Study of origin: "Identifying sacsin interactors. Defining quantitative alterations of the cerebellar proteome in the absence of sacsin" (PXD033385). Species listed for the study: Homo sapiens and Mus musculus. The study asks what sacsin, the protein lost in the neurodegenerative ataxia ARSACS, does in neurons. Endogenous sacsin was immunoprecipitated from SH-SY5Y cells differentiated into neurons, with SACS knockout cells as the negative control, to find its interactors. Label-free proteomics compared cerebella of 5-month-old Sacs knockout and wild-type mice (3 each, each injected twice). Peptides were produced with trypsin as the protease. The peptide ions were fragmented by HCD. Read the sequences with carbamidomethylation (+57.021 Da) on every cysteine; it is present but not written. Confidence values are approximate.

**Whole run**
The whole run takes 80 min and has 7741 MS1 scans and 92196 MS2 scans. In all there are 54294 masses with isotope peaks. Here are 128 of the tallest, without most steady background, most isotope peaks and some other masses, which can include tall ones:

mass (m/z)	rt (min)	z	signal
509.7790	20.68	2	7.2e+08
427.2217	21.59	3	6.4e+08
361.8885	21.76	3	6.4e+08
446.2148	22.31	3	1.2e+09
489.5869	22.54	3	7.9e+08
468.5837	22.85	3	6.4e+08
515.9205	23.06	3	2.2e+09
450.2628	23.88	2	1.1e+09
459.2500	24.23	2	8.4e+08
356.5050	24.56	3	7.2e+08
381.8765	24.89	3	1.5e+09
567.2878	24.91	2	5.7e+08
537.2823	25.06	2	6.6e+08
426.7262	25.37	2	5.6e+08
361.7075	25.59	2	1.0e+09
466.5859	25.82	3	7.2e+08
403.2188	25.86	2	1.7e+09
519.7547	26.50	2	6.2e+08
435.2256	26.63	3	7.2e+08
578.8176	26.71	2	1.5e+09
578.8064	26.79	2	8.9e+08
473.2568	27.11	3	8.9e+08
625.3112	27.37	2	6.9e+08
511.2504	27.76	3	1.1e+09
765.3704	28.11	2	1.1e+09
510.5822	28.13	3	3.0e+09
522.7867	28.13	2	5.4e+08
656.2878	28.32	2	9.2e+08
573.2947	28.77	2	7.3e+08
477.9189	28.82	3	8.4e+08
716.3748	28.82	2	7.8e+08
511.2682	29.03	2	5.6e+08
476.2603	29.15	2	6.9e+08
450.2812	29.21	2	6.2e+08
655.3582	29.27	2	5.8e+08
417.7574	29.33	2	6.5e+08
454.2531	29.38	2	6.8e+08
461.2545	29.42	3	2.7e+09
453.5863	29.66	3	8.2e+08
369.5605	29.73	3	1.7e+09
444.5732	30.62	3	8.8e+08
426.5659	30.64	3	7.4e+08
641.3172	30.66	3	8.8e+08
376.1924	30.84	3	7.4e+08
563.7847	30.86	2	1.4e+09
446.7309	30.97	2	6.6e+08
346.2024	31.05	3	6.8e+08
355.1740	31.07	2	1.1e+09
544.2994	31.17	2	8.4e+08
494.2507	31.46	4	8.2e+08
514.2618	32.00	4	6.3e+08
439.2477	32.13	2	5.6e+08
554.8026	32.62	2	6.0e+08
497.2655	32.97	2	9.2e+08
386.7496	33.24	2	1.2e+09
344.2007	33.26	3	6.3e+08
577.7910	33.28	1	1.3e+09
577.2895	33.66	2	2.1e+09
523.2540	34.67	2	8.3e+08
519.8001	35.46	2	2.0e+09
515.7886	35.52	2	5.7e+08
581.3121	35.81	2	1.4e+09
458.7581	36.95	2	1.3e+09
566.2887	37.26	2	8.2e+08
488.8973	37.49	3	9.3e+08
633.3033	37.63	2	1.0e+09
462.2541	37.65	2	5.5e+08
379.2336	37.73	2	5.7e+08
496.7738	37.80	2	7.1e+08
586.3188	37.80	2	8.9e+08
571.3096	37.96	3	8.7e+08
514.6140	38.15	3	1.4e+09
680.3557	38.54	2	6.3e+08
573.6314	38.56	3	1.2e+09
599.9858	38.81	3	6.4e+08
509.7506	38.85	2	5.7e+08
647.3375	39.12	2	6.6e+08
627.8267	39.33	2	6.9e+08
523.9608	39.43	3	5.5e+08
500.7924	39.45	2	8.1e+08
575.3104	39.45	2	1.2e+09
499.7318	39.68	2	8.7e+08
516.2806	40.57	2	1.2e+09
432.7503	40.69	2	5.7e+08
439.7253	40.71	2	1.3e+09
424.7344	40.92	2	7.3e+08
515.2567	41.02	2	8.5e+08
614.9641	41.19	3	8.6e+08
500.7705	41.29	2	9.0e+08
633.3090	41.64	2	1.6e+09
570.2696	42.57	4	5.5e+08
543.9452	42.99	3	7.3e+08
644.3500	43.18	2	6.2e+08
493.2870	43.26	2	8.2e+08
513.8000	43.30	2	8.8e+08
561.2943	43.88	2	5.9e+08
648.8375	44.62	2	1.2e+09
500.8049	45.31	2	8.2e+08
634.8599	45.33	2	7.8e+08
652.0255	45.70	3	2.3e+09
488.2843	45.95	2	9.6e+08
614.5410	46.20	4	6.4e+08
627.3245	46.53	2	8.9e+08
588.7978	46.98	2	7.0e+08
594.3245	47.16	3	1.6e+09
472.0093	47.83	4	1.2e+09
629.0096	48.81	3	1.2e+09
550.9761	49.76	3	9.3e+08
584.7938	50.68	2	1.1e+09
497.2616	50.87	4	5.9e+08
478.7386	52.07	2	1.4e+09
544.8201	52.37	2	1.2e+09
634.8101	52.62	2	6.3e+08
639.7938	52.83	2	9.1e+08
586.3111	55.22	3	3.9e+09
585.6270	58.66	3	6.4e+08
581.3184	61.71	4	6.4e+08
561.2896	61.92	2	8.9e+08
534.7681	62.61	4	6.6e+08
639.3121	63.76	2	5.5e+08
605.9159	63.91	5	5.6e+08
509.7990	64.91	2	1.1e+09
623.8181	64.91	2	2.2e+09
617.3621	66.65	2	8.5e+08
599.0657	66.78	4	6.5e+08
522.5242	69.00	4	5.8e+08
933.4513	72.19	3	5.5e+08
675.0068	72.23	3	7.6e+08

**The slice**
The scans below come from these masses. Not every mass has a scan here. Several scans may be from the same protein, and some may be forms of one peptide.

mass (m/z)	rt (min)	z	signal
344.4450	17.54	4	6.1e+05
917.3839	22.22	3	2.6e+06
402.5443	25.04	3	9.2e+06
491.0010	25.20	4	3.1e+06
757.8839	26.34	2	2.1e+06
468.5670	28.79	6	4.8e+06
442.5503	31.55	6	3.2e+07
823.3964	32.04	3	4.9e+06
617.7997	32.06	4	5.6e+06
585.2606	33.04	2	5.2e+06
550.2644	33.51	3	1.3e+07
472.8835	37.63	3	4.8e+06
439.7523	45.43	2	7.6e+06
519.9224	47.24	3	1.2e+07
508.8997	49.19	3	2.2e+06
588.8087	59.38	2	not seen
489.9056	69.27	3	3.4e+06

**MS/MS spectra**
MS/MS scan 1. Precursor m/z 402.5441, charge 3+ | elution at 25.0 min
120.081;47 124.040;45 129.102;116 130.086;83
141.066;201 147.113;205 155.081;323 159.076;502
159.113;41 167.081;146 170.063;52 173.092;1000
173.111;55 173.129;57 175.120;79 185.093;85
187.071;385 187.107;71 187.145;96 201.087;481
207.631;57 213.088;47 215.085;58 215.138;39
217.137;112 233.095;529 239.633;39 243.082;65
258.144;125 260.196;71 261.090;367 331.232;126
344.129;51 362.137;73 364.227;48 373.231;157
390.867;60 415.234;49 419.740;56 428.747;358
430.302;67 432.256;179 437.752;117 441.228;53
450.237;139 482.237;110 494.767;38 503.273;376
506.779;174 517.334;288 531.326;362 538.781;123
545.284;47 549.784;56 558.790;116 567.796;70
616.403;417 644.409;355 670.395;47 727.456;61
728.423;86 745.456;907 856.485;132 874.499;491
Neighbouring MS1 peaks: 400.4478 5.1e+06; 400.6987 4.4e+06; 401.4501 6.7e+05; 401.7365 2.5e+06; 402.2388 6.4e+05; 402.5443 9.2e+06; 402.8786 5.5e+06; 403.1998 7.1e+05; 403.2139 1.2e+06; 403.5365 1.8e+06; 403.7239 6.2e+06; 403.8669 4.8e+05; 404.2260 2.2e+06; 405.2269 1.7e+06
Candidates:
1. AEMETLVREK (prob. 99%)
Peaks accounted for: 147.113 [y1], 432.256 [y3], 531.326 [y4], 644.409 [y5], 745.456 [y6], 373.231 [y6^2+], 874.499 [y7], 437.752 [y7^2+], 503.273 [y8^2+], 567.796 [y9^2+], 201.087 [b2], 129.102 [y1-H2O], 130.086 [y1-NH3], 258.144 [y2-H2O], 415.234 [y3-NH3], 728.423 [y6-NH3], 364.227 [y6-H2O^2+], 856.485 [y7-H2O], 428.747 [y7-H2O^2+], 558.790 [y9-H2O^2+], 173.092 [a2], 187.145 [int TL-CO], 215.138 [int TL], 233.095 [int EM-CO], 243.082 [int EM-H2O], 261.090 [int EM], 344.129 [int MET-H2O], 362.137 [int MET]

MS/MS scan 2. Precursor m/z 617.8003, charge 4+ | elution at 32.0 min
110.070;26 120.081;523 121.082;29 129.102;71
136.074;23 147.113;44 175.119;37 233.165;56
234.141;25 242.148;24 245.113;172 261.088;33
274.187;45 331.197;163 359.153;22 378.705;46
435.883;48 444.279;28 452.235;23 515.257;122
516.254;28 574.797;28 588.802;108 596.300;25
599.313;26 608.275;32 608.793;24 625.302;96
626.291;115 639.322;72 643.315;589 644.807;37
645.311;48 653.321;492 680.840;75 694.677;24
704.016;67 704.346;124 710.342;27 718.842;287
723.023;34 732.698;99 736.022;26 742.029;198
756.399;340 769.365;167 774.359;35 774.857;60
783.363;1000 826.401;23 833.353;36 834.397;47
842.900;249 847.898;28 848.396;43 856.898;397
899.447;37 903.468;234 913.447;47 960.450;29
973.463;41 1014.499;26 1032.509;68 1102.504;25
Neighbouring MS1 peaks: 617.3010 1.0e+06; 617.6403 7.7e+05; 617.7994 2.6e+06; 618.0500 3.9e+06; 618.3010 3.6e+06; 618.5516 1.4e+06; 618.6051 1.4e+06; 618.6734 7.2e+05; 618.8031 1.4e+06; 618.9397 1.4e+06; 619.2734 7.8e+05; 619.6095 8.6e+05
Candidates:
1. SLAYAHIFSPNLCFIQDQESK (prob. 90%)
Peaks accounted for: 147.113 [y1], 234.141 [y2], 783.363 [y13^2+], 856.898 [y14^2+], 913.447 [y15^2+], 643.315 [b6], 756.399 [b7], 378.705 [b7^2+], 903.468 [b8], 452.235 [b8^2+], 129.102 [y1-H2O], 359.153 [y6-NH3^2+], 774.359 [y13-H2O^2+], 774.857 [y13-NH3^2+], 847.898 [y14-H2O^2+], 848.396 [y14-NH3^2+], 973.463 [y16-NH3^2+], 625.302 [b6-H2O], 242.148 [int IQ], 110.070 [immonium H], 120.081 [immonium F], 136.074 [immonium Y], 121.082 [immonium F M+1]

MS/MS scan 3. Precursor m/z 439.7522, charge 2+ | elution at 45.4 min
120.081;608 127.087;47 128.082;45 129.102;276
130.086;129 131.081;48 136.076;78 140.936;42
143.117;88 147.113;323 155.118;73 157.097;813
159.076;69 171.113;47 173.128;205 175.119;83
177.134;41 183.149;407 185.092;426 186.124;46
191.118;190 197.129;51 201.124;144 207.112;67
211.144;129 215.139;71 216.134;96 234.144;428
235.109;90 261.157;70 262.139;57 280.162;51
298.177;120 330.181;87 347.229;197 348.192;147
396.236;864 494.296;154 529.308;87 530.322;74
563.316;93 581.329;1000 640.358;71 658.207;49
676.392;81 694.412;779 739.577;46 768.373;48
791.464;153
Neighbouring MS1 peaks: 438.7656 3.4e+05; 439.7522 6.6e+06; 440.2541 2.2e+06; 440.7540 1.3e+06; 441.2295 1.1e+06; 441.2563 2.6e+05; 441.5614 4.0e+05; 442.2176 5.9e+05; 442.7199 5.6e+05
Candidates:
1. SPISFLSK (prob. 99%)
Peaks accounted for: 147.113 [y1], 234.144 [y2], 347.229 [y3], 494.296 [y4], 581.329 [y5], 694.412 [y6], 791.464 [y7], 396.236 [y7^2+], 185.092 [b2], 298.177 [b3], 129.102 [y1-H2O], 130.086 [y1-NH3], 216.134 [y2-H2O], 563.316 [y5-H2O], 280.162 [b3-H2O], 157.097 [a2], 173.128 [int IS-CO], 183.149 [int PI-CO], 201.124 [int IS], 207.112 [int SF-CO], 211.144 [int PI], 235.109 [int SF], 330.181 [int ISF-H2O], 348.192 [int ISF], 120.081 [immonium F]

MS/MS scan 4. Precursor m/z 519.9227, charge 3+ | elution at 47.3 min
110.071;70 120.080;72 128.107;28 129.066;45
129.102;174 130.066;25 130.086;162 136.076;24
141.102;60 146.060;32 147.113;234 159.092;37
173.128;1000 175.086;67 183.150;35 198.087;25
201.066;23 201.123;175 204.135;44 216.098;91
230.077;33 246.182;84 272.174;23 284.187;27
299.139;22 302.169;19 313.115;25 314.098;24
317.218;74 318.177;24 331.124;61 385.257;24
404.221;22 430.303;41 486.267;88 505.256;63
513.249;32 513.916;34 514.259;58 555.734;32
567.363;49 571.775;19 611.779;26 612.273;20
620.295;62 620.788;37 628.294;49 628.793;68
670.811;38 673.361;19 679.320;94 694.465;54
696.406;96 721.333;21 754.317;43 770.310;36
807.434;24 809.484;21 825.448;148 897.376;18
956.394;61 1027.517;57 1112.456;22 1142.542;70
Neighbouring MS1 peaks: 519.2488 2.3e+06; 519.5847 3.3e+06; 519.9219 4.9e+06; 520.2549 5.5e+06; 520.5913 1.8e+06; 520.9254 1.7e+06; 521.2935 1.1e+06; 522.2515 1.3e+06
Candidates:
1. SLTNDW(ox)EEHLAVK (prob. 90%)
Peaks accounted for: 147.113 [y1], 246.182 [y2], 317.218 [y3], 430.303 [y4], 567.363 [y5], 284.187 [y5^2+], 696.406 [y6], 825.448 [y7], 1027.517 [y8], 514.259 [y8^2+], 1142.542 [y9], 571.775 [y9^2+], 628.793 [y10^2+], 679.320 [y11^2+], 201.123 [b2], 302.169 [b3], 129.102 [y1-H2O], 130.086 [y1-NH3], 807.434 [y7-H2O], 404.221 [y7-H2O^2+], 505.256 [y8-H2O^2+], 620.295 [y10-NH3^2+], 670.811 [y11-NH3^2+], 555.734 [b9-H2O^2+], 612.273 [b10-H2O^2+], 173.128 [a2], 513.916 [parent-H2O^3+], 198.087 [int TN-H2O], 216.098 [int TN], 230.077 [int ND], 313.115 [int TND-H2O], 331.124 [int TND], 110.071 [immonium H], 159.092 [immonium W]

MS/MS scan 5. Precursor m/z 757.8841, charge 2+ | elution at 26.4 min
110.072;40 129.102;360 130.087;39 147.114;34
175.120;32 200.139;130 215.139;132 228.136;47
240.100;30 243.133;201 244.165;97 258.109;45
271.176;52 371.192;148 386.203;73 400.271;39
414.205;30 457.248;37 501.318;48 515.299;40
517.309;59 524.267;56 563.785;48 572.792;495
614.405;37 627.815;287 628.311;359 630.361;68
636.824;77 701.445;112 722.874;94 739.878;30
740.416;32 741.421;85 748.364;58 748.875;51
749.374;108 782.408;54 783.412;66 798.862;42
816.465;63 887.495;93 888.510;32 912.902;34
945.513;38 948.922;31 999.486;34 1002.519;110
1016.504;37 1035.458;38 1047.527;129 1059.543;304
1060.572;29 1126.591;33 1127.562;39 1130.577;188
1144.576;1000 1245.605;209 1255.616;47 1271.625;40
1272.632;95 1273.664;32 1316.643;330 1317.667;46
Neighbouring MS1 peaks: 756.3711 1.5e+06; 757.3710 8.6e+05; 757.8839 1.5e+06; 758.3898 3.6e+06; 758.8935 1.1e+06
Candidates:
1. LEQPCEGSLTRPK (prob. 99%)
Peaks accounted for: 147.114 [y1], 244.165 [y2], 400.271 [y3], 501.318 [y4], 614.405 [y5], 887.495 [y8], 1047.527 [y9], 524.267 [y9^2+], 1144.576 [y10], 572.792 [y10^2+], 1272.632 [y11], 636.824 [y11^2+], 243.133 [b2], 371.192 [b3], 1271.625 [b11], 129.102 [y1-H2O], 130.087 [y1-NH3], 741.421 [y7-NH3], 1127.562 [y10-NH3], 563.785 [y10-H2O^2+], 1255.616 [y11-NH3], 627.815 [y11-H2O^2+], 628.311 [y11-NH3^2+], 215.139 [a2], 748.875 [parent-H2O^2+], 749.374 [parent-NH3^2+], 240.100 [int EQ-H2O], 258.109 [int EQ]

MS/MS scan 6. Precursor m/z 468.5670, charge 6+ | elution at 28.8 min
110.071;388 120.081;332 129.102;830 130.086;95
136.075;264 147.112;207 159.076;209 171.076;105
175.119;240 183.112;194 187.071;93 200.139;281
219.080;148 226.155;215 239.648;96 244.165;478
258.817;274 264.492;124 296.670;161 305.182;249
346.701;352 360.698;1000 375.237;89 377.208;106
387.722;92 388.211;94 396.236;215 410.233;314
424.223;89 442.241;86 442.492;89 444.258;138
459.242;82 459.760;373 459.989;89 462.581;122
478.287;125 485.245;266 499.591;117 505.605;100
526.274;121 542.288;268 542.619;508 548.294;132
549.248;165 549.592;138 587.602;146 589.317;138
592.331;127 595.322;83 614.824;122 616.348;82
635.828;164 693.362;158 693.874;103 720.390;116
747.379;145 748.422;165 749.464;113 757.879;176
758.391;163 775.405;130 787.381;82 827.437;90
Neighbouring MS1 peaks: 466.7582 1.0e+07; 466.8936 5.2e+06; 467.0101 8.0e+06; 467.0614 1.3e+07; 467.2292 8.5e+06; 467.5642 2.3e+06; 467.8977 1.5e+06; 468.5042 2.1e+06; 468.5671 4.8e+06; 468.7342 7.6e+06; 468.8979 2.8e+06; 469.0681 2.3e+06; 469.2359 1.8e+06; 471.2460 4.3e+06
Candidates:
1. RLAHGGQVNLDMEDHRDEDFVKPK (prob. 90%)
Peaks accounted for: 147.112 [y1], 244.165 [y2], 635.828 [y10^2+], 424.223 [y10^3+], 587.602 [y14^3+], 478.287 [b4], 239.648 [b4^2+], 592.331 [b6], 296.670 [b6^2+], 720.390 [b7], 360.698 [b7^2+], 410.233 [b8^2+], 129.102 [y1-H2O], 130.086 [y1-NH3], 226.155 [y2-H2O], 375.237 [int FVK], 110.071 [immonium H], 120.081 [immonium F]

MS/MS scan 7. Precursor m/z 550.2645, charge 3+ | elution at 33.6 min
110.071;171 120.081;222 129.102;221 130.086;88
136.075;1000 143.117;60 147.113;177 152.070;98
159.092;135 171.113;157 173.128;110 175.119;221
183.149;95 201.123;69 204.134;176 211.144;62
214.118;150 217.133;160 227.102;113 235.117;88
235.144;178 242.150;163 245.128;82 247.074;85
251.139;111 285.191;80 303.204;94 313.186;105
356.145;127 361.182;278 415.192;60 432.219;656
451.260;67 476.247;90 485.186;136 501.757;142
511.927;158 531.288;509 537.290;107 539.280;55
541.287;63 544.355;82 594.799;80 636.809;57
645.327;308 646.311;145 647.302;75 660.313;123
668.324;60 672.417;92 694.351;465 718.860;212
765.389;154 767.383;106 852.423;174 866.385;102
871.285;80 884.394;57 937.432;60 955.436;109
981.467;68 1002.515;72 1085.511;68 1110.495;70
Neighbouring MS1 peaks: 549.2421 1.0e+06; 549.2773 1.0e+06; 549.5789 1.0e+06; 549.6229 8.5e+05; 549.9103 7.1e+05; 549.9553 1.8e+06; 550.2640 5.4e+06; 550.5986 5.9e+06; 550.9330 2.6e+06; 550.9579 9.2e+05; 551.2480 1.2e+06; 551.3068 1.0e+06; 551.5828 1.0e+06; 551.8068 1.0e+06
Candidates:
1. LGAAPEEESAYVAGER (prob. 99%)
Peaks accounted for: 175.119 [y1], 361.182 [y3], 432.219 [y4], 531.288 [y5], 694.351 [y6], 765.389 [y7], 852.423 [y8], 981.467 [y9], 1110.495 [y10], 171.113 [b2], 242.150 [b3], 313.186 [b4], 539.280 [b6], 668.324 [b7], 884.394 [b9], 955.436 [b10], 415.192 [y4-NH3], 866.385 [b9-H2O], 937.432 [b10-H2O], 143.117 [a2], 285.191 [a4], 227.102 [int PE], 356.145 [int PEE], 485.186 [int PEEE], 136.075 [immonium Y]

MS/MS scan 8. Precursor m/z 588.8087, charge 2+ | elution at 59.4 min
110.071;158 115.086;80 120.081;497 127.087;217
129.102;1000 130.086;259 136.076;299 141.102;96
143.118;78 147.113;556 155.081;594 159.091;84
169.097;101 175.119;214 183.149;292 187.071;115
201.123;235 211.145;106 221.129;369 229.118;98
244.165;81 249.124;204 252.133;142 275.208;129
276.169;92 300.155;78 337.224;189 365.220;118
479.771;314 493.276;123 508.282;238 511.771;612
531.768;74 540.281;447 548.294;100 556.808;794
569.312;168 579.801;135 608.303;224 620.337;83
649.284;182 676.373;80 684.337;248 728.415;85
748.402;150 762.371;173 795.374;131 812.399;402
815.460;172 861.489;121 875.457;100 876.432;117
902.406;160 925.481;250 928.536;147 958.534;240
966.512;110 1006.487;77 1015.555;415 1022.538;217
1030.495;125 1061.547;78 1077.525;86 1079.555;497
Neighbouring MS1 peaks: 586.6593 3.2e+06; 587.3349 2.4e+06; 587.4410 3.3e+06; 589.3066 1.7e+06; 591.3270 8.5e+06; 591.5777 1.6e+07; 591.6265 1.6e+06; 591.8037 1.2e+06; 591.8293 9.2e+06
Candidates:
1. PGPLQDM(ox)FKK (prob. 99%)
Peaks accounted for: 147.113 [y1], 275.208 [y2], 569.312 [y4], 684.337 [y5], 812.399 [y6], 925.481 [y7], 1022.538 [y8], 511.771 [y8^2+], 1079.555 [y9], 540.281 [y9^2+], 155.081 [b2], 252.133 [b3], 365.220 [b4], 493.276 [b5], 608.303 [b6], 902.406 [b8], 1030.495 [b9], 129.102 [y1-H2O], 130.086 [y1-NH3], 620.337 [y5-CH4SO], 748.402 [y6-CH4SO], 795.374 [y6-NH3], 958.534 [y8-CH4SO], 479.771 [y8-CH4SO^2+], 1015.555 [y9-CH4SO], 1061.547 [y9-H2O], 508.282 [y9-CH4SO^2+], 531.768 [y9-NH3^2+], 127.087 [a2], 337.224 [a4], 556.808 [parent-CH4SO^2+], 579.801 [parent-H2O^2+], 183.149 [int PL-CO], 211.145 [int PL], 276.169 [int FK], 120.081 [immonium F]

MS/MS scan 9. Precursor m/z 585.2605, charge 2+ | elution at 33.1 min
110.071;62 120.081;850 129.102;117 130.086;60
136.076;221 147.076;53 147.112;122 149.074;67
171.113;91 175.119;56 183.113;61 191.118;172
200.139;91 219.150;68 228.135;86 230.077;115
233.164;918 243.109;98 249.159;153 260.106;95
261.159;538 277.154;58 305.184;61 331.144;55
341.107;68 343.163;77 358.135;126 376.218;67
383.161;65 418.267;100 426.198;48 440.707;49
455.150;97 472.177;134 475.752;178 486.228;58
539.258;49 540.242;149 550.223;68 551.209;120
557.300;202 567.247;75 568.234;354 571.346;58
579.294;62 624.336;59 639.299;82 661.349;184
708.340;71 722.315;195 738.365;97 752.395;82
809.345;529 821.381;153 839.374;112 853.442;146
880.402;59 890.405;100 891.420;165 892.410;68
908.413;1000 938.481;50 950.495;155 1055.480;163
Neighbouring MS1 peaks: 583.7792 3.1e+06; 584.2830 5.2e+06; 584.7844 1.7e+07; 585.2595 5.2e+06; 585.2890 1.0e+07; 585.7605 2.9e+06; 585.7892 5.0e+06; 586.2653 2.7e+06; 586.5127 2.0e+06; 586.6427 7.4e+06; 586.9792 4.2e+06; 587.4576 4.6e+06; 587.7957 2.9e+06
Candidates:
1. MQAMEMVSSR (prob. 90%)
Peaks accounted for: 175.119 [y1], 579.294 [y5], 708.340 [y6], 839.374 [y7], 260.106 [b2], 331.144 [b3], 892.410 [y8-H2O]
Likely co-fragmented peptide: AFPTQTAGTFK (2+), giving 147.112 [y1], 624.336 [y6], 752.395 [y7], 853.442 [y8], 950.495 [y9]

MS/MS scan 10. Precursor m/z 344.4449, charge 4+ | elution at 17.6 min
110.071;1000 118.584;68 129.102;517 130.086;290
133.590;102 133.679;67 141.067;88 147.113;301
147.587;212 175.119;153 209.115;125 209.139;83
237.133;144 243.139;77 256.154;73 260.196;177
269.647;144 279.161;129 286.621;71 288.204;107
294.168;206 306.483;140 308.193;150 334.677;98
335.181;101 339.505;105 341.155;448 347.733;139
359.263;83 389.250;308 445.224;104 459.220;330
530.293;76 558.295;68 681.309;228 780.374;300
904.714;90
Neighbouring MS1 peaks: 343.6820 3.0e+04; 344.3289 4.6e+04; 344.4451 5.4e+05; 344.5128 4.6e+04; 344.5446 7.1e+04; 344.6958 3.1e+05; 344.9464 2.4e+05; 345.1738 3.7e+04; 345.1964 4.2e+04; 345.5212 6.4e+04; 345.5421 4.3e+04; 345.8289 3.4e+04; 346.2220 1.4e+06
Candidates:
1. RHSGQDVHVVLK (prob. 99%)
Peaks accounted for: 147.113 [y1], 260.196 [y2], 359.263 [y3], 347.733 [y6^2+], 294.168 [b2], 147.587 [b2^2+], 681.309 [b6], 341.155 [b6^2+], 780.374 [b7], 459.220 [b8^2+], 306.483 [b8^3+], 339.505 [b9^3+], 558.295 [b10^2+], 129.102 [y1-H2O], 130.086 [y1-NH3], 209.139 [int VH-CO], 237.133 [int VH], 110.071 [immonium H]

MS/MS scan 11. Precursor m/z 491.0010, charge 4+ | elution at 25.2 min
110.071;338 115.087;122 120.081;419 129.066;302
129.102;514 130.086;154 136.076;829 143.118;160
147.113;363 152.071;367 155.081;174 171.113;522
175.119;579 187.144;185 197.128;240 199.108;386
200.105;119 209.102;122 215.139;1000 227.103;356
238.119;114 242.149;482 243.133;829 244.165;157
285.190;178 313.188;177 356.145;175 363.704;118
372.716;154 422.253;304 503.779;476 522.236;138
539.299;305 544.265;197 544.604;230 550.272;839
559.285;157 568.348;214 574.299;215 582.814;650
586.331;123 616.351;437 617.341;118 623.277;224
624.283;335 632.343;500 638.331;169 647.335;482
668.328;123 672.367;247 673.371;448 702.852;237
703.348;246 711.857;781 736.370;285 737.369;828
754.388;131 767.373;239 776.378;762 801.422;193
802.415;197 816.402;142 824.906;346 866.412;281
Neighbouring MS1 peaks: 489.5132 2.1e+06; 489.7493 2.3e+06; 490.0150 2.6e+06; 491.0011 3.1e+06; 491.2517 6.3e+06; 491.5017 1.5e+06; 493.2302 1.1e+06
Compared with scan 7, this peptide measures about 312.20 Da heavier. The peaks in common include that scan's b2, b3, b4, b7 and y1.
Candidates:
1. LGAAPEEESAYVAGERRR (prob. 99%)
Peaks accounted for: 175.119 [y1], 244.165 [y3^2+], 372.716 [y6^2+], 422.253 [y7^2+], 503.779 [y8^2+], 539.299 [y9^2+], 582.814 [y10^2+], 647.335 [y11^2+], 711.857 [y12^2+], 776.378 [y13^2+], 824.906 [y14^2+], 550.272 [y14^3+], 171.113 [b2], 242.149 [b3], 313.188 [b4], 668.328 [b7], 363.704 [y6-H2O^2+], 574.299 [y10-NH3^2+], 638.331 [y11-H2O^2+], 702.852 [y12-H2O^2+], 703.348 [y12-NH3^2+], 767.373 [y13-H2O^2+], 143.118 [a2], 285.190 [a4], 129.066 [int GA], 199.108 [int PE-CO], 200.105 [int GAA], 227.103 [int PE], 356.145 [int PEE], 136.076 [immonium Y]

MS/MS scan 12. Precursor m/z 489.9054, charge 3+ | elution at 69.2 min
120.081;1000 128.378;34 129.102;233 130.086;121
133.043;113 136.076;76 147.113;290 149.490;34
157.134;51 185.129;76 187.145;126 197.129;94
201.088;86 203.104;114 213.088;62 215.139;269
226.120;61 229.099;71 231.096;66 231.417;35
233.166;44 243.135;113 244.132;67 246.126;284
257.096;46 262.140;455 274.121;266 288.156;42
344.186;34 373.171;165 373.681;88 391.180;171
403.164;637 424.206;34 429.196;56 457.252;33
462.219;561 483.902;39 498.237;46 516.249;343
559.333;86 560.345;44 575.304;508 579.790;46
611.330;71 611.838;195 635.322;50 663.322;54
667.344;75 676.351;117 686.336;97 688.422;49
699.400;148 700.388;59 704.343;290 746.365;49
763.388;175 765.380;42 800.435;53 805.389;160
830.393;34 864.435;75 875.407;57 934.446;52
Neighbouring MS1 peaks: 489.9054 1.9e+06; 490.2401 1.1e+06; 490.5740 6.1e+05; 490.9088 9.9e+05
Candidates:
1. CLELFTELAEDK (prob. 99%)
Peaks accounted for: 147.113 [y1], 262.140 [y2], 391.180 [y3], 462.219 [y4], 575.304 [y5], 288.156 [y5^2+], 704.343 [y6], 805.389 [y7], 274.121 [b2], 403.164 [b3], 516.249 [b4], 663.322 [b5], 129.102 [y1-H2O], 130.086 [y1-NH3], 244.132 [y2-H2O], 373.171 [y3-H2O], 686.336 [y6-H2O], 934.446 [y8-H2O], 498.237 [b4-H2O], 875.407 [b7-H2O], 133.043 [a1], 246.126 [a2], 635.322 [a5], 483.902 [parent-H2O^3+], 157.134 [int LA-CO], 185.129 [int LA], 201.088 [int AE], 203.104 [int TE-CO], 213.088 [int TE-H2O], 215.139 [int LE-CO], 231.096 [int TE], 243.135 [int LE], 429.196 [int LAED], 120.081 [immonium F]

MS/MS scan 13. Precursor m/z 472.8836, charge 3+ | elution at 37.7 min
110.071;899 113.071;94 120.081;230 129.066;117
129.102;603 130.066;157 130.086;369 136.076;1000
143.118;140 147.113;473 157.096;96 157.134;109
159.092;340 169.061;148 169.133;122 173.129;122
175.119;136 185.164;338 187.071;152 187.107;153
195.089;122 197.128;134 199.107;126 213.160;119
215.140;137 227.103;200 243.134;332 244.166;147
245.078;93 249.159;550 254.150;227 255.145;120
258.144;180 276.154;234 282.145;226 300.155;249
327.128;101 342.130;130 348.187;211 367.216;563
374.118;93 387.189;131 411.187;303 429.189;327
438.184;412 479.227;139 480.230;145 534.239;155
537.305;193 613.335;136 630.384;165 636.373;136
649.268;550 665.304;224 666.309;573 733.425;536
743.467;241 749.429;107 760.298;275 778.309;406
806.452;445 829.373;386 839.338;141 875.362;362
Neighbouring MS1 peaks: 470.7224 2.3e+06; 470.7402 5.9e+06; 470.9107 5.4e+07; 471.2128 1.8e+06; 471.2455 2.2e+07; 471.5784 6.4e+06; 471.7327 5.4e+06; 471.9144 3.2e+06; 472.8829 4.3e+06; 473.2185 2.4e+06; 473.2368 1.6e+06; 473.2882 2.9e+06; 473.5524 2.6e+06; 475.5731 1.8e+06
Candidates:
1. EGLELPEDEEEK (prob. 99%)
Peaks accounted for: 147.113 [y1], 276.154 [y2], 534.239 [y4], 649.268 [y5], 778.309 [y6], 875.362 [y7], 438.184 [y7^2+], 187.071 [b2], 300.155 [b3], 129.102 [y1-H2O], 130.086 [y1-NH3], 258.144 [y2-H2O], 130.066 [y2-NH3^2+], 387.189 [y3-H2O], 760.298 [y6-H2O], 169.061 [b2-H2O], 282.145 [b3-H2O], 411.187 [b4-H2O], 342.130 [int PED], 374.118 [int EDE]

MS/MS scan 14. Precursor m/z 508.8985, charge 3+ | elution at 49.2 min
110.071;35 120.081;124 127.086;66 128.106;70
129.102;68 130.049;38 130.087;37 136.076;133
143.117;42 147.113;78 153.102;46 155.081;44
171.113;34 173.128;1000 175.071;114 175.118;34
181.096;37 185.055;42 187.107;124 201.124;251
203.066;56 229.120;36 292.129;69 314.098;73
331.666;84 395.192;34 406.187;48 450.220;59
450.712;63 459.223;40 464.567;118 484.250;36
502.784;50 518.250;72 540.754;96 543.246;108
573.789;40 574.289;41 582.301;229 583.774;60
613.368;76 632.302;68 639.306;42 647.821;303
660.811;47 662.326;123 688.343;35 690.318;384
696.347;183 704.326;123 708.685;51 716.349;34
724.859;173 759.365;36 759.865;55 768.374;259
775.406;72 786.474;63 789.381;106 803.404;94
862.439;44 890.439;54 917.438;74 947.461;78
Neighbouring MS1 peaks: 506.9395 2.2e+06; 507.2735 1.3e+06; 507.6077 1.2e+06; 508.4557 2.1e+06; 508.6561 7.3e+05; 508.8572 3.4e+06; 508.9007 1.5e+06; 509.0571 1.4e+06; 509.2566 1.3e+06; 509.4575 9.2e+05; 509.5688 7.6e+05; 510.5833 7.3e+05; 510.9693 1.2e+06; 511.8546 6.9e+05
Candidates:
1. DSELYQVFHACR (prob. 99%)
Peaks accounted for: 175.118 [y1], 406.187 [y3], 543.246 [y4], 690.318 [y5], 789.381 [y6], 395.192 [y6^2+], 917.438 [y7], 459.223 [y7^2+], 540.754 [y8^2+], 203.066 [b2], 450.712 [y7-NH3^2+], 185.055 [b2-H2O], 314.098 [b3-H2O], 175.071 [a2], 110.071 [immonium H], 120.081 [immonium F], 136.076 [immonium Y]

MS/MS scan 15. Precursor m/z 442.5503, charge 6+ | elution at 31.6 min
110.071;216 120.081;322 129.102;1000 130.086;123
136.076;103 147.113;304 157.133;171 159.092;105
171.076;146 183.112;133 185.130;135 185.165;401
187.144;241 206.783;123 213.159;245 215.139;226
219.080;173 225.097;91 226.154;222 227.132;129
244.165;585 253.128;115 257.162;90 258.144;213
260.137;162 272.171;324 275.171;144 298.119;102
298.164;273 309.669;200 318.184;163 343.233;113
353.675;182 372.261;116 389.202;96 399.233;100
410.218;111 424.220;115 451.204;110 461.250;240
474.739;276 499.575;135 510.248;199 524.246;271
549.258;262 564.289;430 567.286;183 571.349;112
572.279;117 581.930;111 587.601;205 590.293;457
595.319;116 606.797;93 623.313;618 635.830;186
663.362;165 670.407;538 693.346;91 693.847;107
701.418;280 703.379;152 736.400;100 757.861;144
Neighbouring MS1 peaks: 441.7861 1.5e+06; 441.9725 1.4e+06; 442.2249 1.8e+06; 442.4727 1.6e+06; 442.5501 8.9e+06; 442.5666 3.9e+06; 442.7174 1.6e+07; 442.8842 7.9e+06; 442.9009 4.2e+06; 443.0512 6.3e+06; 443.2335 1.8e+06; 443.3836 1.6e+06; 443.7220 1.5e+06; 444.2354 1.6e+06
Compared with scan 6, this peptide measures about 156.10 Da lighter. Shared peaks include that scan's y1, y2, y10^2+, y10^3+ and y14^3+. Moved by the same mass: scan 6's b7 to 564.289 (b6 here).
Candidates:
1. LAHGGQVNLDMEDHRDEDFVKPK (prob. 99%)
Peaks accounted for: 147.113 [y1], 244.165 [y2], 372.261 [y3], 635.830 [y10^2+], 424.220 [y10^3+], 693.346 [y11^2+], 757.861 [y12^2+], 549.258 [y13^3+], 587.601 [y14^3+], 185.130 [b2], 564.289 [b6], 663.362 [b7], 389.202 [b8^2+], 129.102 [y1-H2O], 130.086 [y1-NH3], 226.154 [y2-H2O], 157.133 [a2], 110.071 [immonium H], 120.081 [immonium F], 693.847 [y11^2+ M+1]

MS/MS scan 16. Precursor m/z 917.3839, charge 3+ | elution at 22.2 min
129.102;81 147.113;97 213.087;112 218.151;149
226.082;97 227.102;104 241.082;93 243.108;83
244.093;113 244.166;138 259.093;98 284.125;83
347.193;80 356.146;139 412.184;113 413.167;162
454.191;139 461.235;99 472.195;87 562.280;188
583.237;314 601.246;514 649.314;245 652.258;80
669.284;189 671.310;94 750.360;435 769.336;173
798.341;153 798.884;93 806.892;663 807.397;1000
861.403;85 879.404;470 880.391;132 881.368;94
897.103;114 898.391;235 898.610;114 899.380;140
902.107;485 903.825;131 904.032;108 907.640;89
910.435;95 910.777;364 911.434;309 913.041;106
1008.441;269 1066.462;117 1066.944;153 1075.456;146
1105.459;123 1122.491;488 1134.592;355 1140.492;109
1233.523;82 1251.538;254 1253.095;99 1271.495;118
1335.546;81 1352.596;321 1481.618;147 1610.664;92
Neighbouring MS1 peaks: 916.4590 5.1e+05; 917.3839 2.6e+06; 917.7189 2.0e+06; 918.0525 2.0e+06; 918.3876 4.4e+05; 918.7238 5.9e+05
Candidates:
1. TSGPEEPAENQEETENEETSTNEAK (prob. 99%)
Peaks accounted for: 147.113 [y1], 218.151 [y2], 347.193 [y3], 461.235 [y4], 562.280 [y5], 649.314 [y6], 750.360 [y7], 879.404 [y8], 1008.441 [y9], 1122.491 [y10], 1251.538 [y11], 1352.596 [y12], 1481.618 [y13], 1610.664 [y14], 1075.456 [y19^2+], 472.195 [b5], 601.246 [b6], 769.336 [b8], 898.391 [b9], 1140.492 [b11], 129.102 [y1-H2O], 861.403 [y8-H2O], 1105.459 [y10-NH3], 1233.523 [y11-H2O], 1335.546 [y12-NH3], 1066.462 [y19-H2O^2+], 1066.944 [y19-NH3^2+], 454.191 [b5-H2O], 583.237 [b6-H2O], 226.082 [int EN-H2O], 227.102 [int PE], 241.082 [int EE-H2O], 243.108 [int NQ], 244.093 [int EN], 259.093 [int EE], 284.125 [int GPE], 356.146 [int PEE], 412.184 [int PAEN], 413.167 [int GPEE], 669.284 [int PAENQE]

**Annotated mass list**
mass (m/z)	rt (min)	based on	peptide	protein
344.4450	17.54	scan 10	RHSGQDVHVVLK	Nsfl1c
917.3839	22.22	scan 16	TSGPEEPAENQEETENEETSTNEAK	Lnpk
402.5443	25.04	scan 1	AEMETLVREK	Dpysl5
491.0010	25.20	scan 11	LGAAPEEESAYVAGERRR	Nsfl1c
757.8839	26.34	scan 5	LEQPCEGSLTRPK	Cplx2
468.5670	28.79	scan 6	RLAHGGQVNLDMEDHRDEDFVKPK	Nsfl1c
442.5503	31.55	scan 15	LAHGGQVNLDMEDHRDEDFVKPK	Nsfl1c
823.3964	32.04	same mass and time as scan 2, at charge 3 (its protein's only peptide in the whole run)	SLAYAHIFSPNLCFIQDQESK	GRAMD2B (rests on one peptide)
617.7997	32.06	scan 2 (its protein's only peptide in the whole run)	SLAYAHIFSPNLCFIQDQESK	GRAMD2B (rests on one peptide)
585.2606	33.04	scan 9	MQAMEMVSSR	Mical3
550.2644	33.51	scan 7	LGAAPEEESAYVAGER	Nsfl1c
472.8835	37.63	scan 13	EGLELPEDEEEK	Hsp90aa1 (or a close relative)
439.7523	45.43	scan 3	SPISFLSK	Mical3
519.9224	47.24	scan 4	SLTNDW(ox)EEHLAVK	Hsp90aa1
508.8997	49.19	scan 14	DSELYQVFHACR	Dpysl5
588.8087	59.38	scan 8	PGPLQDM(ox)FKK	Cplx2 (or a close relative)
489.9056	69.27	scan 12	CLELFTELAEDK	Hsp90aa1

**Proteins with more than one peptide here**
- Scans 1 and 14: 2 peptides of Dihydropyrimidinase-related protein 5 (Dpysl5, Q9EQF6). These scans cover residues 143-152 and 171-182 of its 564 residues.
- Scans 3 and 9: 2 peptides of [F-actin]-monooxygenase MICAL3 (Mical3, Q8CJ19). These scans cover residues 649-656 and 1616-1625 of its 1993 residues.
- Scans 4, 12 and 13: 3 peptides of Heat shock protein HSP 90-alpha (Hsp90aa1, P07901). These scans cover residues 316-328, 421-432 and 548-559 of its 733 residues. 1 of the peptides could also come from a close relative.
- Scans 5 and 8: 2 peptides of Complexin-2 (Cplx2, P84086). These scans cover residues 86-98 and 125-134 of its 134 residues. 1 of the peptides could also come from a close relative.
- Scans 6, 7, 10, 11 and 15: 5 peptides of NSFL1 cofactor p47 (Nsfl1c, Q9CZ44). These scans cover residues 157-185 and 224-247 of its 370 residues.